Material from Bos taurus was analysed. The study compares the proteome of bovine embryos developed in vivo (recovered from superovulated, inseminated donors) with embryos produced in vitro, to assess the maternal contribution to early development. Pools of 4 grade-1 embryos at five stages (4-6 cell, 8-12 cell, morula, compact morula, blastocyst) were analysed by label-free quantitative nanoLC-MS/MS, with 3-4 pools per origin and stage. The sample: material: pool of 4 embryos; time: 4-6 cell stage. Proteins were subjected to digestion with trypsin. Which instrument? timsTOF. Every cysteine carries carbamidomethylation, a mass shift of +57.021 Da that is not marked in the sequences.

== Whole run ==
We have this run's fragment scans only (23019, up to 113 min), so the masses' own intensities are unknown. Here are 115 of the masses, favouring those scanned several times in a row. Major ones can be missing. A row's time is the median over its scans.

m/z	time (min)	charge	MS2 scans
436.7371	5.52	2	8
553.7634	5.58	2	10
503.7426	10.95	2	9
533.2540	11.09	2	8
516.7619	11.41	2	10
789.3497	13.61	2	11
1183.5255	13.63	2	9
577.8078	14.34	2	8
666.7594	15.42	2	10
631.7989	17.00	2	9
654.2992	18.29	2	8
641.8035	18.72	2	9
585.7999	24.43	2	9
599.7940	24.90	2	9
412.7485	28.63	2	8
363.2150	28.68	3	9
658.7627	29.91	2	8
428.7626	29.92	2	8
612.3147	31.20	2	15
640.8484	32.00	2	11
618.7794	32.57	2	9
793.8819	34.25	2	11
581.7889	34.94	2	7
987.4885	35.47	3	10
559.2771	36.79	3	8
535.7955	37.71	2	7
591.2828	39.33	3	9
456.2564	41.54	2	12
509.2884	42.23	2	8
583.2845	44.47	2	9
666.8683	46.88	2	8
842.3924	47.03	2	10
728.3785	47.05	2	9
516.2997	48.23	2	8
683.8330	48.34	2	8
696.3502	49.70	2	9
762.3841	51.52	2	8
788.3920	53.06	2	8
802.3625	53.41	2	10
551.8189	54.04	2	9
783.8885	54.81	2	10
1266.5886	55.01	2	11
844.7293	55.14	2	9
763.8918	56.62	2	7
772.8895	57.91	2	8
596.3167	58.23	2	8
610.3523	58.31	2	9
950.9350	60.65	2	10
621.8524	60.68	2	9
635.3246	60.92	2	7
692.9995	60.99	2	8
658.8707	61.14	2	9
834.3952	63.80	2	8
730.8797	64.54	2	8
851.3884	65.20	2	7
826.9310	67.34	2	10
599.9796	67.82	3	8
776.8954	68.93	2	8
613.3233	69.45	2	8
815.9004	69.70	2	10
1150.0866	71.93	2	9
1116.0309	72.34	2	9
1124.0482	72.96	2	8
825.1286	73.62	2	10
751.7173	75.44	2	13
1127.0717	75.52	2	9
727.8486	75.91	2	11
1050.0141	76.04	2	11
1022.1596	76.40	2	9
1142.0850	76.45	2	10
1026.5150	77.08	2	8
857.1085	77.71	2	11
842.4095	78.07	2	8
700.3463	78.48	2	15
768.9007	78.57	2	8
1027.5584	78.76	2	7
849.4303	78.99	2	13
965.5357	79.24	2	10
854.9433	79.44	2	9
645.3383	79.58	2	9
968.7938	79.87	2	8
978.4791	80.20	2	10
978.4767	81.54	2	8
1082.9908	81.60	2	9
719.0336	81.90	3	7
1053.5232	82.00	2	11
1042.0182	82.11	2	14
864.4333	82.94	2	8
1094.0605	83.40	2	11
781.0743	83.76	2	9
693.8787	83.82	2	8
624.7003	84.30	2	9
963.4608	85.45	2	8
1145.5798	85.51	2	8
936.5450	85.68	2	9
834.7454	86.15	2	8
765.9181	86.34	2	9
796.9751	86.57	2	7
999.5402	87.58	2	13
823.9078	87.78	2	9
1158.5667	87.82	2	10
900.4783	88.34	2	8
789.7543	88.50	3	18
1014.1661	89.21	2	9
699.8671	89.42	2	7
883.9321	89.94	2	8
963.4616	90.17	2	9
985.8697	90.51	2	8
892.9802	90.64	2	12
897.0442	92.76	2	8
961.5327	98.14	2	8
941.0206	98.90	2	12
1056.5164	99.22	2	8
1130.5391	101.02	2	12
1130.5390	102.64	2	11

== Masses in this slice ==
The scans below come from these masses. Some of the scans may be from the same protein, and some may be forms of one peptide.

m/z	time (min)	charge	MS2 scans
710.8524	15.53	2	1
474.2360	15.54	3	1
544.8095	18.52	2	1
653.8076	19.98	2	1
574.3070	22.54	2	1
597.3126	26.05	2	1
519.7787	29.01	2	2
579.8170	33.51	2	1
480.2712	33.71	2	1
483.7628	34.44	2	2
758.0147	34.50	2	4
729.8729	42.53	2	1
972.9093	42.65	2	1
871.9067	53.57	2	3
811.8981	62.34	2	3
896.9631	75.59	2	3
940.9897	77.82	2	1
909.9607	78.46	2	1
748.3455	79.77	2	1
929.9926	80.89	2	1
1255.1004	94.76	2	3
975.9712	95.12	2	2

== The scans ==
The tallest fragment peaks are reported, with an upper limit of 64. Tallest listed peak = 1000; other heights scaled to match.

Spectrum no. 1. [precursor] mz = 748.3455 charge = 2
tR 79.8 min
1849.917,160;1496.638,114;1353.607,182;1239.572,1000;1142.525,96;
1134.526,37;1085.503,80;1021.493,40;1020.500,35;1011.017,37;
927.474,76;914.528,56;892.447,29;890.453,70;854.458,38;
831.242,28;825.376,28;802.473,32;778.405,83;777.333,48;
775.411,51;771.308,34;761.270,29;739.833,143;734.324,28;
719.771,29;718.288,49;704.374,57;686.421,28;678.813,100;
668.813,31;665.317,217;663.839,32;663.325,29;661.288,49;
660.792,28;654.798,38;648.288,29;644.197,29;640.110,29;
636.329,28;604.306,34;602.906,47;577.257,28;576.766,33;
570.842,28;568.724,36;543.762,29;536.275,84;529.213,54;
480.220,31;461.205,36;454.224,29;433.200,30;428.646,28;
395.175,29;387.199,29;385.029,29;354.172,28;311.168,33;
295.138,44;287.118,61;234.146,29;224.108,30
Proposed peptide: AANPGCFLEDFVR
Est. probability: 99%
From: Rab3 GTPase-activating protein catalytic subunit (RAB3GAP1, A0A3Q1MFP2)
Matched peaks: 536.275 [y4], 665.317 [y5], 778.405 [y6], 1085.503 [y8], 1142.525 [y9], 1239.572 [y10], 1353.607 [y11], 354.172 [b4], 718.288 [b7], 648.288 [y5-NH3], 739.833 [p-NH3++]

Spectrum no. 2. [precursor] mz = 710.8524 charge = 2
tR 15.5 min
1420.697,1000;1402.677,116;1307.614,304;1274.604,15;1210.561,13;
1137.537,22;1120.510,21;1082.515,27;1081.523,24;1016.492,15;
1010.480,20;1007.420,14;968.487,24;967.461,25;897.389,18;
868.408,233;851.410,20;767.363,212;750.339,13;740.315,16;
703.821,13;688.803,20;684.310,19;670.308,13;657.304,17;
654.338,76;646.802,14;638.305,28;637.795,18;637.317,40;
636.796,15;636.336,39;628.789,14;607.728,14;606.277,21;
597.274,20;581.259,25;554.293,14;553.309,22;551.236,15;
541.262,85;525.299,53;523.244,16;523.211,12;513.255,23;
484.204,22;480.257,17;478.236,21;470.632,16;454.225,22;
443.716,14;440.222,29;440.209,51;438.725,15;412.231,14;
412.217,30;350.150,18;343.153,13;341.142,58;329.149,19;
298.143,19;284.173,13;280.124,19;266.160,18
Proposed peptide: LPENVTPEEQHK
Est. probability: 99%
From: Endopin 2 (SERPINA3-7, Q3SZQ8) (or a close relative)
Matched peaks: 284.173 [y2], 412.231 [y3], 670.308 [y5], 767.363 [y6], 868.408 [y7], 967.461 [y8], 1081.523 [y9], 541.262 [y9++], 1210.561 [y10], 1307.614 [y11], 454.225 [b4], 553.309 [b5], 654.338 [b6], 1137.537 [b10], 1274.604 [b11], 637.795 [b11++], 266.160 [y2-H2O], 750.339 [y6-NH3], 597.274 [y10-NH3++], 636.336 [b6-H2O], 637.317 [b6-NH3], 1120.510 [b10-NH3], 628.789 [b11-H2O++], 525.299 [a5], 1420.697 [p], 341.142 [internal PEN], 412.217 [internal NVTP], 440.209 [internal PENV], 484.204 [internal PEEQ]

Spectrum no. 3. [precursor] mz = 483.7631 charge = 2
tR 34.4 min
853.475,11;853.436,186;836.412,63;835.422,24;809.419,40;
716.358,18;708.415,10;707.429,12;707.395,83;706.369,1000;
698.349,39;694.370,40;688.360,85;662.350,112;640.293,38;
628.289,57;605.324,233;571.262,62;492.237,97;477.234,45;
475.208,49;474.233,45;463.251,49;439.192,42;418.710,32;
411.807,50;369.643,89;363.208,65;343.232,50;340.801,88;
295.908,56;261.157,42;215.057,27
Proposed peptide: IFTIESTR
Est. probability: 85%
Also possible: IFKMWNK - 10%
More than one peptide fits the precursor and some of the fragments.
From: Cytoplasmic dynein 1 heavy chain 1 (DYNC1H1, E1BDX8)
Matched peaks (first sequence): 492.237 [y4], 605.324 [y5], 706.369 [y6], 853.436 [y7], 261.157 [b2], 474.233 [y4-H2O], 475.208 [y4-NH3], 688.360 [y6-H2O], 835.422 [y7-H2O], 836.412 [y7-NH3], 418.710 [y7-NH3++]

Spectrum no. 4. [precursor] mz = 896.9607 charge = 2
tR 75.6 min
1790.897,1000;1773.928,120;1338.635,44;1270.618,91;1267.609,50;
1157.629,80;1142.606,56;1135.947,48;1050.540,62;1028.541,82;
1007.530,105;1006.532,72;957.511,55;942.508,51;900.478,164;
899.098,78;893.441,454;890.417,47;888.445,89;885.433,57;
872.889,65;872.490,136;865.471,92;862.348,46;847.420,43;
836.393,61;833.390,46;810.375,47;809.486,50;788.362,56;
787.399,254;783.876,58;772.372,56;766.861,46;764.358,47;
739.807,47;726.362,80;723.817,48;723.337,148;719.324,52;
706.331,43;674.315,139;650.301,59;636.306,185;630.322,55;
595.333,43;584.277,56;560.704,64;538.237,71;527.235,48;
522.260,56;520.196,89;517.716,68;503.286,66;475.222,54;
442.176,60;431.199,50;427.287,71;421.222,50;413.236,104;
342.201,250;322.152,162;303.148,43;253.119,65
Proposed peptide: ILDIANM[+15.9949]LGLSNTVM[+15.9949]R
Est. probability: 99%
From: Golgi SNAP receptor complex member 2 (GOSR2, F1N652)
Matched peaks: 322.152 [y2], 421.222 [y3], 522.260 [y4], 636.306 [y5], 723.337 [y6], 893.441 [y8], 1006.532 [y9], 1267.609 [y11], 1338.635 [y12], 726.362 [y13++], 783.876 [y14++], 342.201 [b3], 787.399 [b7], 900.478 [b8], 957.511 [b9], 1157.629 [b11], 706.331 [y6-NH3], 872.490 [a8], 888.445 [p-NH3++], 413.236 [internal LDIA]

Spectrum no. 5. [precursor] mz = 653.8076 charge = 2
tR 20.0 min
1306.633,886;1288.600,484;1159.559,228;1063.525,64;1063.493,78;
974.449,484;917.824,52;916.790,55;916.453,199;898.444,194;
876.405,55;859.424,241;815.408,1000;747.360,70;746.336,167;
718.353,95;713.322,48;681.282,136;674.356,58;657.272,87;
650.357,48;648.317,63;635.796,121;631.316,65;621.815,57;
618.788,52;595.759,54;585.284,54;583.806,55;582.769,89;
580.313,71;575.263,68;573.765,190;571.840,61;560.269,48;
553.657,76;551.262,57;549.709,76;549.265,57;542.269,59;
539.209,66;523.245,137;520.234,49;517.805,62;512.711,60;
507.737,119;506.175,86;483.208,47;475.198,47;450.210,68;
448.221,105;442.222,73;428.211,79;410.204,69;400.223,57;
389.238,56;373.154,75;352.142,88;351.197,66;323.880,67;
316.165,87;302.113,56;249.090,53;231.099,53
Proposed peptide: AATM[+15.9949]TPAEEELK
Est. probability: 99%
From: Rab3 GTPase-activating protein catalytic subunit (RAB3GAP1, A0A3Q1MFP2)
Matched peaks: 389.238 [y3], 718.353 [y6], 815.408 [y7], 916.453 [y8], 1063.493 [y9], 582.769 [y10++], 898.444 [y8-H2O], 450.210 [y8-NH3++], 523.245 [y9-H2O++], 573.765 [y10-H2O++], 373.154 [b4-H2O], 428.211 [b5-CH4SO]

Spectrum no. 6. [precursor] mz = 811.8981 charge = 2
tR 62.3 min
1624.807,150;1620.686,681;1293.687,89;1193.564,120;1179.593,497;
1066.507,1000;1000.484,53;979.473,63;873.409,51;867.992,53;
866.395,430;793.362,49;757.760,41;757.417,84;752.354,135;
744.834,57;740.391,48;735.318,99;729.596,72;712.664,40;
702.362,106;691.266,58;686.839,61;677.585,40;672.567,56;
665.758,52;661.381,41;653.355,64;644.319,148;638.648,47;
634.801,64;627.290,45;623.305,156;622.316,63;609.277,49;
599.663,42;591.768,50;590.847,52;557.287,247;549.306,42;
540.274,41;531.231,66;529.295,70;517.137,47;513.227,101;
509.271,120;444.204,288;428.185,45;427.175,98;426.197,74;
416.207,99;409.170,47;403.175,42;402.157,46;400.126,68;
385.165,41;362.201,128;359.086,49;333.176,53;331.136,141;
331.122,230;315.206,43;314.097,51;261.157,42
Proposed peptide: SDQLLSLNENFTNK
Est. probability: 99%
From: Thyroid hormone receptor interactor 11 (TRIP11, A0A3Q1MQ84)
Matched peaks: 261.157 [y2], 362.201 [y3], 509.271 [y4], 623.305 [y5], 752.354 [y6], 866.395 [y7], 979.473 [y8], 1066.507 [y9], 1179.593 [y10], 331.122 [b3], 444.204 [b4], 557.287 [b5], 644.319 [b6], 1000.484 [b9], 735.318 [y6-NH3], 702.362 [y12-NH3++], 314.097 [b3-NH3], 426.197 [b4-H2O], 427.175 [b4-NH3], 627.290 [b6-NH3], 416.207 [a4], 529.295 [a5]

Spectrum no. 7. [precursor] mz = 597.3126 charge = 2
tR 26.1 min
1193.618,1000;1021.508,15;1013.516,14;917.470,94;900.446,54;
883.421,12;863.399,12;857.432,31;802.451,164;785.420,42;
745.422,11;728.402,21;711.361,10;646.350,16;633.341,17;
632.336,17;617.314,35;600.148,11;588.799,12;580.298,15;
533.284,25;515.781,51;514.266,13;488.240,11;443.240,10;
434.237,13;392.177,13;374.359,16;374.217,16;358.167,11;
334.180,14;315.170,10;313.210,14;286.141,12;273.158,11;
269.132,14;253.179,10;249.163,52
Proposed peptide: unidentified

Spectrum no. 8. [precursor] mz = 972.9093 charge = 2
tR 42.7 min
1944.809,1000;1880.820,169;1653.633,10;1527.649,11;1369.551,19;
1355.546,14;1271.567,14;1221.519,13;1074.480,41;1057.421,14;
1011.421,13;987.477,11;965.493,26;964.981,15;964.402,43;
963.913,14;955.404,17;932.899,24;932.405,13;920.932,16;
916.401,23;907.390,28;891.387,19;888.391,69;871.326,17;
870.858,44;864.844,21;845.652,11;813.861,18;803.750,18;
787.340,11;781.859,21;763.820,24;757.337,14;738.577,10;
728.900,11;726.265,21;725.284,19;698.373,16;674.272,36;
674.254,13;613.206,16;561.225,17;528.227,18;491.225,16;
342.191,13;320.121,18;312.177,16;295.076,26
Proposed peptide: GFDVASM[+15.9949]M[+15.9949]SVTLSCDHR
Est. probability: 99%
From: Dihydrolipoyllysine-residue acetyltransferase component of pyruvate dehydrogenase complex (DLAT, P11180)
Matched peaks: 312.177 [y2], 674.272 [y5], 787.340 [y6], 888.391 [y7], 987.477 [y8], 1074.480 [y9], 1221.519 [y10], 763.820 [y13++], 870.858 [y15++], 320.121 [b3], 871.326 [b8], 1057.421 [b10], 1271.567 [b12], 963.913 [p-H2O++], 964.402 [p-NH3++], 1944.809 [p]

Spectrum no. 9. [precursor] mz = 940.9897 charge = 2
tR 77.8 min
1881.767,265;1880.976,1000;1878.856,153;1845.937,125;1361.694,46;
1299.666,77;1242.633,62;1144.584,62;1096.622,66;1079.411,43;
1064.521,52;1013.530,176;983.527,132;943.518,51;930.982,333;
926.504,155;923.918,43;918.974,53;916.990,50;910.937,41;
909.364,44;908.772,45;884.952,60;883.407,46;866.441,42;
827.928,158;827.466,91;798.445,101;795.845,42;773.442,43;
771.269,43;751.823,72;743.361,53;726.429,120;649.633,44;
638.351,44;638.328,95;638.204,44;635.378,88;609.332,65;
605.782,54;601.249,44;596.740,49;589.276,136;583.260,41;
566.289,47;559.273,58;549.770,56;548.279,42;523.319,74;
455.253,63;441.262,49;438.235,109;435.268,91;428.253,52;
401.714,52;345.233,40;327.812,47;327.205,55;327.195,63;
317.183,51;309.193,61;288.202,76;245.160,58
Proposed peptide: QVVQQSDLGQYVTFLR
Est. probability: 99%
From: Alpha-1,3/1,6-mannosyltransferase ALG2 (ALG2, F6RWY3)
Matched peaks: 288.202 [y2], 435.268 [y3], 635.378 [y5], 798.445 [y6], 926.504 [y7], 983.527 [y8], 1096.622 [y9], 327.205 [b3], 455.253 [b4], 309.193 [b3-H2O], 438.235 [b4-NH3], 566.289 [b5-NH3], 1880.976 [p]

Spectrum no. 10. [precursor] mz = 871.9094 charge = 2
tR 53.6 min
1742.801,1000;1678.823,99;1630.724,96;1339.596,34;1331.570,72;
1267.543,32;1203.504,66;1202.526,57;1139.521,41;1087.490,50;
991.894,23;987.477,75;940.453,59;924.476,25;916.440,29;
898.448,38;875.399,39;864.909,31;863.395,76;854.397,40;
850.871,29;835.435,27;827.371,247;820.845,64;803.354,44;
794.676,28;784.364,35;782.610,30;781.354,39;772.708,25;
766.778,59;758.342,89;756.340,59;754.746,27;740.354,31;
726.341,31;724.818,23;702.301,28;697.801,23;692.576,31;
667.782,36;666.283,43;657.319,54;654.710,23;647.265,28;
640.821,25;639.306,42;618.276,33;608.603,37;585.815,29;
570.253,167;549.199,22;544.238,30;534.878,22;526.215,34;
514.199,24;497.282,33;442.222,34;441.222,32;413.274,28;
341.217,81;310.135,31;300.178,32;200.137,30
Proposed peptide: INLAEDM[+15.9949]LAWEHER
Est. probability: 99%
From: BOS complex subunit NCLN (NCLN, A0AAA9TFI9)
Matched peaks: 441.222 [y3], 570.253 [y4], 756.340 [y5], 827.371 [y6], 940.453 [y7], 1087.490 [y8], 1202.526 [y9], 1331.570 [y10], 666.283 [y10++], 758.342 [y12++], 341.217 [b3], 803.354 [b7], 916.440 [b8], 987.477 [b9], 726.341 [y12-CH4SO++], 639.306 [b6-NH3], 200.137 [a2], 863.395 [p-NH3++], 1742.801 [p]

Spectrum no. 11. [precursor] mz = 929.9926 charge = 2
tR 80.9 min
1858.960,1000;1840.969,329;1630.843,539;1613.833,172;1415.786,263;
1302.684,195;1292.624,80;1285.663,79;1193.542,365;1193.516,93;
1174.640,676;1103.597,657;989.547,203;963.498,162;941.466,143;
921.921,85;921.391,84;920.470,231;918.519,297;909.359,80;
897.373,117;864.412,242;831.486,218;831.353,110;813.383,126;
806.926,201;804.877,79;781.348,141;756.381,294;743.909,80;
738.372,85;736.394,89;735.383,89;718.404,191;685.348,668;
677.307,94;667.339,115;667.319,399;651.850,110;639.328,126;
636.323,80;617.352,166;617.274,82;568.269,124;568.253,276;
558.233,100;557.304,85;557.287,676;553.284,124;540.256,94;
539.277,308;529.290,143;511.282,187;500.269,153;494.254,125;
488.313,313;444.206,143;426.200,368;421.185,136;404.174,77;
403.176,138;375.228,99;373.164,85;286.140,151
Proposed peptide: DIGSALQANASLTELSLR
Est. probability: 99%
From: Ribonuclease inhibitor (RNH1, A0AAA9SSX1)
Matched peaks: 375.228 [y3], 488.313 [y4], 617.352 [y5], 718.404 [y6], 831.486 [y7], 918.519 [y8], 989.547 [y9], 1103.597 [y10], 1174.640 [y11], 1302.684 [y12], 651.850 [y12++], 1415.786 [y13], 743.909 [y14++], 1630.843 [y16], 286.140 [b3], 373.164 [b4], 444.206 [b5], 557.287 [b6], 685.348 [b7], 756.381 [b8], 941.466 [b10], 1285.663 [y12-NH3], 1613.833 [y16-NH3], 806.926 [y16-H2O++], 426.200 [b5-H2O], 539.277 [b6-H2O], 667.339 [b7-H2O], 738.372 [b8-H2O], 529.290 [a6], 1858.960 [p]

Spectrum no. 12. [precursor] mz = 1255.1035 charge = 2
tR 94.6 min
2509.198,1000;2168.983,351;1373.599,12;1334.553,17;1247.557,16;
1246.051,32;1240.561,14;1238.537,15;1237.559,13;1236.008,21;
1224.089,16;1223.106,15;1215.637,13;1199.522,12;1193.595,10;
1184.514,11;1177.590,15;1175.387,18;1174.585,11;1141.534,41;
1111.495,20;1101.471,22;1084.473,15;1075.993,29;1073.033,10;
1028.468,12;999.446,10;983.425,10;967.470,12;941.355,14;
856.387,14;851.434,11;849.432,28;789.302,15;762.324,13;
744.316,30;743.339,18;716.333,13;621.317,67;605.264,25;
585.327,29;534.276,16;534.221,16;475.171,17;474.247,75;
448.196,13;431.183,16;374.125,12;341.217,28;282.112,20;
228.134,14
Proposed peptide: NIIPFDQM[+15.9949]TIEDLNEVFPETK
Est. probability: 90%
From: ATP synthase peripheral stalk subunit d, mitochondrial (ATP5PD, P13620)
Matched peaks: 474.247 [y4], 621.317 [y5], 849.432 [y7], 2168.983 [y18], 1141.534 [y19++], 228.134 [b2], 341.217 [b3], 585.327 [b5], 1174.585 [y10-NH3], 1075.993 [y18-H2O++], 1223.106 [p-CH4SO++], 2509.198 [p]

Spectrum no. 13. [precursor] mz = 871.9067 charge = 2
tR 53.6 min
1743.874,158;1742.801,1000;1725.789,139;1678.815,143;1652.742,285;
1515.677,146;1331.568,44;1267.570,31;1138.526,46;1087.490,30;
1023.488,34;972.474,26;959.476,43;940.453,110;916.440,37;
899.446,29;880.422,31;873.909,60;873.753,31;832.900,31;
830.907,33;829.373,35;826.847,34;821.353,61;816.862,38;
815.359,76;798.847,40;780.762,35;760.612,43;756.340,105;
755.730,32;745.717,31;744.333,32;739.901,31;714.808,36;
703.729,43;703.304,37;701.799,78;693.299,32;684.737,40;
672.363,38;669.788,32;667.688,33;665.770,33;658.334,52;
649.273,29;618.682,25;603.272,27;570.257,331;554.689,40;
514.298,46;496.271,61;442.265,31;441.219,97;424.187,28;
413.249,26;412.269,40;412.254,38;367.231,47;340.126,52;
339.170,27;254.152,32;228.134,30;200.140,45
The same precursor as scan 10 and at about the same time. The peaks in common include that scan's b8, y3, y4, y5, y7, y8 and y10.
Proposed peptide: INLAEDM[+15.9949]LAWEHER
Est. probability: 99%
From: BOS complex subunit NCLN (NCLN, A0AAA9TFI9)
Matched peaks: 441.219 [y3], 570.257 [y4], 756.340 [y5], 940.453 [y7], 1087.490 [y8], 1331.568 [y10], 701.799 [y11++], 1515.677 [y12], 815.359 [y13++], 228.134 [b2], 412.254 [b4], 916.440 [b8], 424.187 [y3-NH3], 1023.488 [y8-CH4SO], 1138.526 [y9-CH4SO], 1267.570 [y10-CH4SO], 693.299 [y11-NH3++], 200.140 [a2], 1742.801 [p]

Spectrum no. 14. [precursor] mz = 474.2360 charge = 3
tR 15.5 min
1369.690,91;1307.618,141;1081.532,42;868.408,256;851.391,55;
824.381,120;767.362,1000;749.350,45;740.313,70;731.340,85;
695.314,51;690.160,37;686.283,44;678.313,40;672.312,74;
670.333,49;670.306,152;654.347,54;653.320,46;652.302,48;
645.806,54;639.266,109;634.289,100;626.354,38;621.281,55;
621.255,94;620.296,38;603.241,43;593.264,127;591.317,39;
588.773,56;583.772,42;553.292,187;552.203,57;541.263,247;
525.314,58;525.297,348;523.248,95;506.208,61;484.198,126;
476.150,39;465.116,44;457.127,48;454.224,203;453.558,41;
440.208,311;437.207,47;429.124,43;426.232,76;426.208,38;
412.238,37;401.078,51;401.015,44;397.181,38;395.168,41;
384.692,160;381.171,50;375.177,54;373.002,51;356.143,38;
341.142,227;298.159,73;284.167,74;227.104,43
The same neutral mass as scan 2, at another charge and at about the same time. Recurring here: that scan's b6, y2, y3, y5, y6, y7, y9 and y11.
Proposed peptide: LPENVTPEEQHK
Est. probability: 99%
From: Endopin 2 (SERPINA3-7, Q3SZQ8) (or a close relative)
Matched peaks: 284.167 [y2], 412.238 [y3], 541.263 [y4], 670.306 [y5], 767.362 [y6], 868.408 [y7], 1081.532 [y9], 1307.618 [y11], 454.224 [b4], 553.292 [b5], 654.347 [b6], 523.248 [y4-H2O], 652.302 [y5-H2O], 749.350 [y6-H2O], 375.177 [y6-H2O++], 851.391 [y7-NH3], 645.806 [y11-NH3++], 437.207 [b4-NH3], 426.232 [a4], 525.297 [a5], 341.142 [internal PEN], 356.143 [internal PEE], 440.208 [internal PENV], 484.198 [internal PEEQ], 621.255 [internal PEEQH]

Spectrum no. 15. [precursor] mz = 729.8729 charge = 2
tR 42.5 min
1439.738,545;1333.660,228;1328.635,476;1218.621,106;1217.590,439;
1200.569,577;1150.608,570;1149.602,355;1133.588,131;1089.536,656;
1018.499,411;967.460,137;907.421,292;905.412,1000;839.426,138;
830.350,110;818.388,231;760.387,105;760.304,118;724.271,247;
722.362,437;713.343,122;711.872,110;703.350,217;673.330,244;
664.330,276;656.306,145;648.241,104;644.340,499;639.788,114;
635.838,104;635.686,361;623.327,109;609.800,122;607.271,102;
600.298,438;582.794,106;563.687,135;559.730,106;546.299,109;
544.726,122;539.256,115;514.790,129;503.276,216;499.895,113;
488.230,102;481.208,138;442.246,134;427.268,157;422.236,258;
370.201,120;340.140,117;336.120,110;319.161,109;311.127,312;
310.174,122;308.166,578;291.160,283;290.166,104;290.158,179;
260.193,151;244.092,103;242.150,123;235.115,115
Proposed peptide: LQQALSDAENEIK
Est. probability: 99%
From: Thyroid hormone receptor interactor 11 (TRIP11, A0A3Q1MQ84)
Matched peaks: 260.193 [y2], 503.276 [y4], 703.350 [y6], 818.388 [y7], 905.412 [y8], 1018.499 [y9], 1089.536 [y10], 1217.590 [y11], 673.330 [y12++], 242.150 [b2], 370.201 [b3], 1200.569 [y11-NH3], 600.298 [y11-H2O++], 1328.635 [y12-NH3], 664.330 [y12-H2O++]

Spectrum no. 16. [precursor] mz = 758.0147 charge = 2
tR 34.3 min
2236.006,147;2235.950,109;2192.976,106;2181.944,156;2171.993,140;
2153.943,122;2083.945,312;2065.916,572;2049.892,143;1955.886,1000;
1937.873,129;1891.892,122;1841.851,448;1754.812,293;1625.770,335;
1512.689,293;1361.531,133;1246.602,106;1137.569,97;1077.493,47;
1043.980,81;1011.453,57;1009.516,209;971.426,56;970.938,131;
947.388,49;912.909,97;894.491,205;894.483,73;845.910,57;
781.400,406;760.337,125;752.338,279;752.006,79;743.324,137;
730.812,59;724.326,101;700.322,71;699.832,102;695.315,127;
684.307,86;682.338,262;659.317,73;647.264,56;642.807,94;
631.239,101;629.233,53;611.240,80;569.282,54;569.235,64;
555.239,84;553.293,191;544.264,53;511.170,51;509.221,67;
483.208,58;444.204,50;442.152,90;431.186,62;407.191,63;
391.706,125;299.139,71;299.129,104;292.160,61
Proposed peptide: unknown

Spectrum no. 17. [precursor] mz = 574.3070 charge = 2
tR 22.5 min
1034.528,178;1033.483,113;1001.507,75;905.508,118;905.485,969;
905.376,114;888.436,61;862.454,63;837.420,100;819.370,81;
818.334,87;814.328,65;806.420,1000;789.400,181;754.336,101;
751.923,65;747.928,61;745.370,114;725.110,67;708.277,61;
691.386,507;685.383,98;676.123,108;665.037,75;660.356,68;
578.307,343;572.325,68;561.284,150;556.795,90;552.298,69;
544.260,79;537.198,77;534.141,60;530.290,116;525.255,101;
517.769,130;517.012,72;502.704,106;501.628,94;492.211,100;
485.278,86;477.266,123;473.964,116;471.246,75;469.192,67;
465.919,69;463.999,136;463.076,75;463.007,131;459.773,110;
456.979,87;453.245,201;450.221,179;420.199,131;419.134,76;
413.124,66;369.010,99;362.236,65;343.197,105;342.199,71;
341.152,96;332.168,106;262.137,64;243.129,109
Proposed peptide: LEVDITDSKK
Est. probability: 99%
From: General vesicular transport factor p115 (USO1, P41541)
Matched peaks: 362.236 [y3], 477.266 [y4], 578.307 [y5], 691.386 [y6], 806.420 [y7], 905.485 [y8], 453.245 [y8++], 1034.528 [y9], 517.769 [y9++], 243.129 [b2], 342.199 [b3], 1001.507 [b9], 561.284 [y5-NH3], 789.400 [y7-NH3], 552.298 [b5-H2O]

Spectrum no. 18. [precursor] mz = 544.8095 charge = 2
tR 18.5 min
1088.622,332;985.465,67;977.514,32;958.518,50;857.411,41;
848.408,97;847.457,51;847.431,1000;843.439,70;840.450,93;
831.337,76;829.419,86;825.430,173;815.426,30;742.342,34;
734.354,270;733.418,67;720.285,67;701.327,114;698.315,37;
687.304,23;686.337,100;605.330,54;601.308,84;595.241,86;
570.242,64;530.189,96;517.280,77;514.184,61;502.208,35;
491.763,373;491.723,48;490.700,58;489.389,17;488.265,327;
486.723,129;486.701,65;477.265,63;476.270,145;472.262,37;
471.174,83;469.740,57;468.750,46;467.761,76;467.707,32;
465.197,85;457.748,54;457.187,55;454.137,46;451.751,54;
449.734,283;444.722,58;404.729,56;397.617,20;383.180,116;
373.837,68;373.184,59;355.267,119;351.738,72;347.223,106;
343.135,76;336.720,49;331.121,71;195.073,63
Proposed peptide: IKLEEETVK
Est. probability: 99%
From: RAB32, member RAS oncogene family (RAB32, E1BA60)
Matched peaks: 347.223 [y3], 476.270 [y4], 734.354 [y6], 847.431 [y7], 488.265 [y8++], 355.267 [b3], 843.439 [b7], 829.419 [y7-H2O], 825.430 [b7-H2O]

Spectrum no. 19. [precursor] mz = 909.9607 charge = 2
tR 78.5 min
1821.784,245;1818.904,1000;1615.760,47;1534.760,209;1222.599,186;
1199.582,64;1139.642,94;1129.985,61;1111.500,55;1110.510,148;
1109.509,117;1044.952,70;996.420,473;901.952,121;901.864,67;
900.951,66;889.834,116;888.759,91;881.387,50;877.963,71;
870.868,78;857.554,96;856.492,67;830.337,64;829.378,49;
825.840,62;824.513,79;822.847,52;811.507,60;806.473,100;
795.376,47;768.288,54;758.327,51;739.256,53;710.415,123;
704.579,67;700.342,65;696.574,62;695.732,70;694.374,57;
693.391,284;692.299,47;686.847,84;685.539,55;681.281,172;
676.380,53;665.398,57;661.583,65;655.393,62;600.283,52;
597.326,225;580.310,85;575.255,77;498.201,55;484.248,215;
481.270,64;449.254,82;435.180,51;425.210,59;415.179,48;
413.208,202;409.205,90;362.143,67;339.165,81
Proposed peptide: NGLQALLISDLSNM[+15.9949]EGK
Est. probability: 90%
From: Nardilysin (NRDC, A0A3Q1LY70)
Matched peaks: 681.281 [y6], 996.420 [y9], 1109.509 [y10], 1222.599 [y11], 1534.760 [y14], 413.208 [b4], 484.248 [b5], 597.326 [b6], 710.415 [b7], 1615.760 [b15], 580.310 [b6-NH3], 693.391 [b7-NH3], 806.473 [b8-NH3], 877.963 [p-CH4SO++], 900.951 [p-H2O++], 1818.904 [p], 1110.510 [y10 isotope]

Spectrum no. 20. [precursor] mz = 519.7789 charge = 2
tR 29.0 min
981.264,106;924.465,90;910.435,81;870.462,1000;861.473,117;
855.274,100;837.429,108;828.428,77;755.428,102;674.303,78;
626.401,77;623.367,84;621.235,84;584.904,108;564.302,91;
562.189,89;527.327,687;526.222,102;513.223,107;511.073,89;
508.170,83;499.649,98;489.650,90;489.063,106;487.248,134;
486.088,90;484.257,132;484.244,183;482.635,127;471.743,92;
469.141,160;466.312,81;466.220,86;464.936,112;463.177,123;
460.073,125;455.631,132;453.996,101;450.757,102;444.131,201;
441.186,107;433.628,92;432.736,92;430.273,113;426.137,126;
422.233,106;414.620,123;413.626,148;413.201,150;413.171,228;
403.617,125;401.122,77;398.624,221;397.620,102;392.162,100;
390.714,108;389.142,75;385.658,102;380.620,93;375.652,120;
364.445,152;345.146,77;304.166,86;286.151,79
Proposed peptide: APDEVPLAAR
Est. probability: 99%
From: Adenosine 3'-phospho 5'-phosphosulfate transporter 1 (SLC35B2, Q3ZBB0)
Matched peaks: 430.273 [y4], 527.327 [y5], 626.401 [y6], 755.428 [y7], 870.462 [y8], 484.257 [y9++], 413.171 [b4]

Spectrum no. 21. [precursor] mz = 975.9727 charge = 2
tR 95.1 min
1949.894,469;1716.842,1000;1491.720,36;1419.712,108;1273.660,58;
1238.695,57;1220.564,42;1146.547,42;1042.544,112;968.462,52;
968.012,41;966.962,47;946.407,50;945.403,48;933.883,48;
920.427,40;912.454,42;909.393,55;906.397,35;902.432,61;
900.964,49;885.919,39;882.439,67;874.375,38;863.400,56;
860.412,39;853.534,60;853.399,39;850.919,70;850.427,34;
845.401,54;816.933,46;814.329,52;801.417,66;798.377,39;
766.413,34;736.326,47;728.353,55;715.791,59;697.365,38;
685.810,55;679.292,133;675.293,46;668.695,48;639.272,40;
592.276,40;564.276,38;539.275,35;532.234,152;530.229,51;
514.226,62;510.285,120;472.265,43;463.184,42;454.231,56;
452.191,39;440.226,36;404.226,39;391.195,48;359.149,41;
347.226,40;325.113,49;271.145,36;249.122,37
Proposed peptide: FSPEAFTEQLYQYVTK
Est. probability: 90%
From: Alpha-1,3/1,6-mannosyltransferase ALG2 (ALG2, F6RWY3)
Matched peaks: 347.226 [y3], 510.285 [y4], 801.417 [y6], 1042.544 [y8], 1419.712 [y11], 1716.842 [y14], 902.432 [y15++], 532.234 [b5], 679.292 [b6], 909.393 [b8], 850.427 [y14-NH3++], 514.226 [b5-H2O], 966.962 [p-H2O++], 391.195 [internal QYV], 675.293 [internal PEAFTE]

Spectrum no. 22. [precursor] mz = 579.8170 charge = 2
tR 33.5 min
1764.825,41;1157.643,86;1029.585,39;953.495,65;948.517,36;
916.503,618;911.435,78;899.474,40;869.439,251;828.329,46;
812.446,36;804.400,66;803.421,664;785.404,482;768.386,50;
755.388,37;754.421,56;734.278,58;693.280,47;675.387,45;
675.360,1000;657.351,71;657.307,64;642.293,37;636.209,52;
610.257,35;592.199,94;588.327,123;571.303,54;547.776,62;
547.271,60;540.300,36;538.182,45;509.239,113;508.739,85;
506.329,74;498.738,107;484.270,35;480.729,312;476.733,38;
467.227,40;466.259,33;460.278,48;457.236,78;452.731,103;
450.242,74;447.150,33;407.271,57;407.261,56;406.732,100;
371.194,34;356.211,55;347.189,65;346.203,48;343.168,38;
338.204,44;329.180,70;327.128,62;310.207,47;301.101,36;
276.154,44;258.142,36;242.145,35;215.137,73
Proposed peptide: ELLQSQLAEK
Est. probability: 99%
From: General vesicular transport factor p115 (USO1, P41541)
Matched peaks: 276.154 [y2], 347.189 [y3], 460.278 [y4], 588.327 [y5], 675.360 [y6], 803.421 [y7], 916.503 [y8], 1029.585 [y9], 356.211 [b3], 484.270 [b4], 571.303 [b5], 812.446 [b7], 258.142 [y2-H2O], 329.180 [y3-H2O], 657.351 [y6-H2O], 785.404 [y7-H2O], 899.474 [y8-NH3], 450.242 [y8-NH3++], 338.204 [b3-H2O], 466.259 [b4-H2O], 215.137 [a2], 242.145 [internal LQ], 457.236 [internal LQSQ]

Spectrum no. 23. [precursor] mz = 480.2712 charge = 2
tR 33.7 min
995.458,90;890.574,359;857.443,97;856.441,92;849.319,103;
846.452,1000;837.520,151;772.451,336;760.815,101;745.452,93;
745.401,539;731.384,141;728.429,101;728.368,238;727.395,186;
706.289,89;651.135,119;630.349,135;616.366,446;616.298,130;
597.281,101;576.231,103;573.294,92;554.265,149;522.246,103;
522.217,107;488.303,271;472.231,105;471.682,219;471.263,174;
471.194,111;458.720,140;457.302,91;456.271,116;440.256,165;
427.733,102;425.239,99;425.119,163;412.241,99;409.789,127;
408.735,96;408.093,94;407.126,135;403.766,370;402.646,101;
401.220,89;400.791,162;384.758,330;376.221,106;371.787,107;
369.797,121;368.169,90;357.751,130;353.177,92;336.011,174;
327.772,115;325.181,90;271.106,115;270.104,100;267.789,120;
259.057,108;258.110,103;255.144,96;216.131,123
Proposed peptide: LTEQLDLK
Est. probability: 99%
From: Thyroid hormone receptor interactor 11 (TRIP11, A0A3Q1MQ84)
Matched peaks: 488.303 [y4], 616.366 [y5], 745.401 [y6], 846.452 [y7], 472.231 [b4], 727.395 [y6-H2O], 728.368 [y6-NH3], 471.263 [p-H2O++]

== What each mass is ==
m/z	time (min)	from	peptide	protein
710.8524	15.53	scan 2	LPENVTPEEQHK	SERPINA3-7 (or a close relative)
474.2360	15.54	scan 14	LPENVTPEEQHK	SERPINA3-7 (or a close relative)
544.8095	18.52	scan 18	IKLEEETVK	RAB32
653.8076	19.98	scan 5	AATM[+15.9949]TPAEEELK	RAB3GAP1
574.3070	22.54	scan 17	LEVDITDSKK	USO1
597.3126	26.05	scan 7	unknown	-
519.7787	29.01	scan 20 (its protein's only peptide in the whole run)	APDEVPLAAR	SLC35B2 (rests on one peptide)
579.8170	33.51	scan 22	ELLQSQLAEK	USO1
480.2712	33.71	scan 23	LTEQLDLK	TRIP11
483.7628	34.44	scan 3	IFTIESTR	DYNC1H1
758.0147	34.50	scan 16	unknown	-
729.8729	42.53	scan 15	LQQALSDAENEIK	TRIP11
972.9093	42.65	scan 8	GFDVASM[+15.9949]M[+15.9949]SVTLSCDHR	DLAT
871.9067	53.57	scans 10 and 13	INLAEDM[+15.9949]LAWEHER	NCLN
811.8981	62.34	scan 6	SDQLLSLNENFTNK	TRIP11
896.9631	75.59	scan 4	ILDIANM[+15.9949]LGLSNTVM[+15.9949]R	GOSR2
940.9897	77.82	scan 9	QVVQQSDLGQYVTFLR	ALG2
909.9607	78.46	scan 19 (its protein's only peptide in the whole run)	NGLQALLISDLSNM[+15.9949]EGK	NRDC (rests on one peptide)
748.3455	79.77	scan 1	AANPGCFLEDFVR	RAB3GAP1
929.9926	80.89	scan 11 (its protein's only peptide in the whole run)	DIGSALQANASLTELSLR	RNH1 (rests on one peptide)
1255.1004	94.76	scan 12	NIIPFDQM[+15.9949]TIEDLNEVFPETK	ATP5PD
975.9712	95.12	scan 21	FSPEAFTEQLYQYVTK	ALG2

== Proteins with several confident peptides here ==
- Scans 1 and 5: 2 peptides of Rab3 GTPase-activating protein catalytic subunit (RAB3GAP1, A0A3Q1MFP2). These scans cover residues 689-701 and 912-923 of its 989 residues.
- Scans 6, 15 and 23: 3 peptides of Thyroid hormone receptor interactor 11 (TRIP11, A0A3Q1MQ84). These scans cover residues 389-401, 1416-1429 and 1732-1739 of its 1975 residues.
- Scans 9 and 21: 2 peptides of Alpha-1,3/1,6-mannosyltransferase ALG2 (ALG2, F6RWY3). These scans cover residues 286-301 and 398-413 of its 426 residues.
- Scans 17 and 22: 2 peptides of General vesicular transport factor p115 (USO1, P41541). These scans cover residues 747-756 and 894-903 of its 961 residues.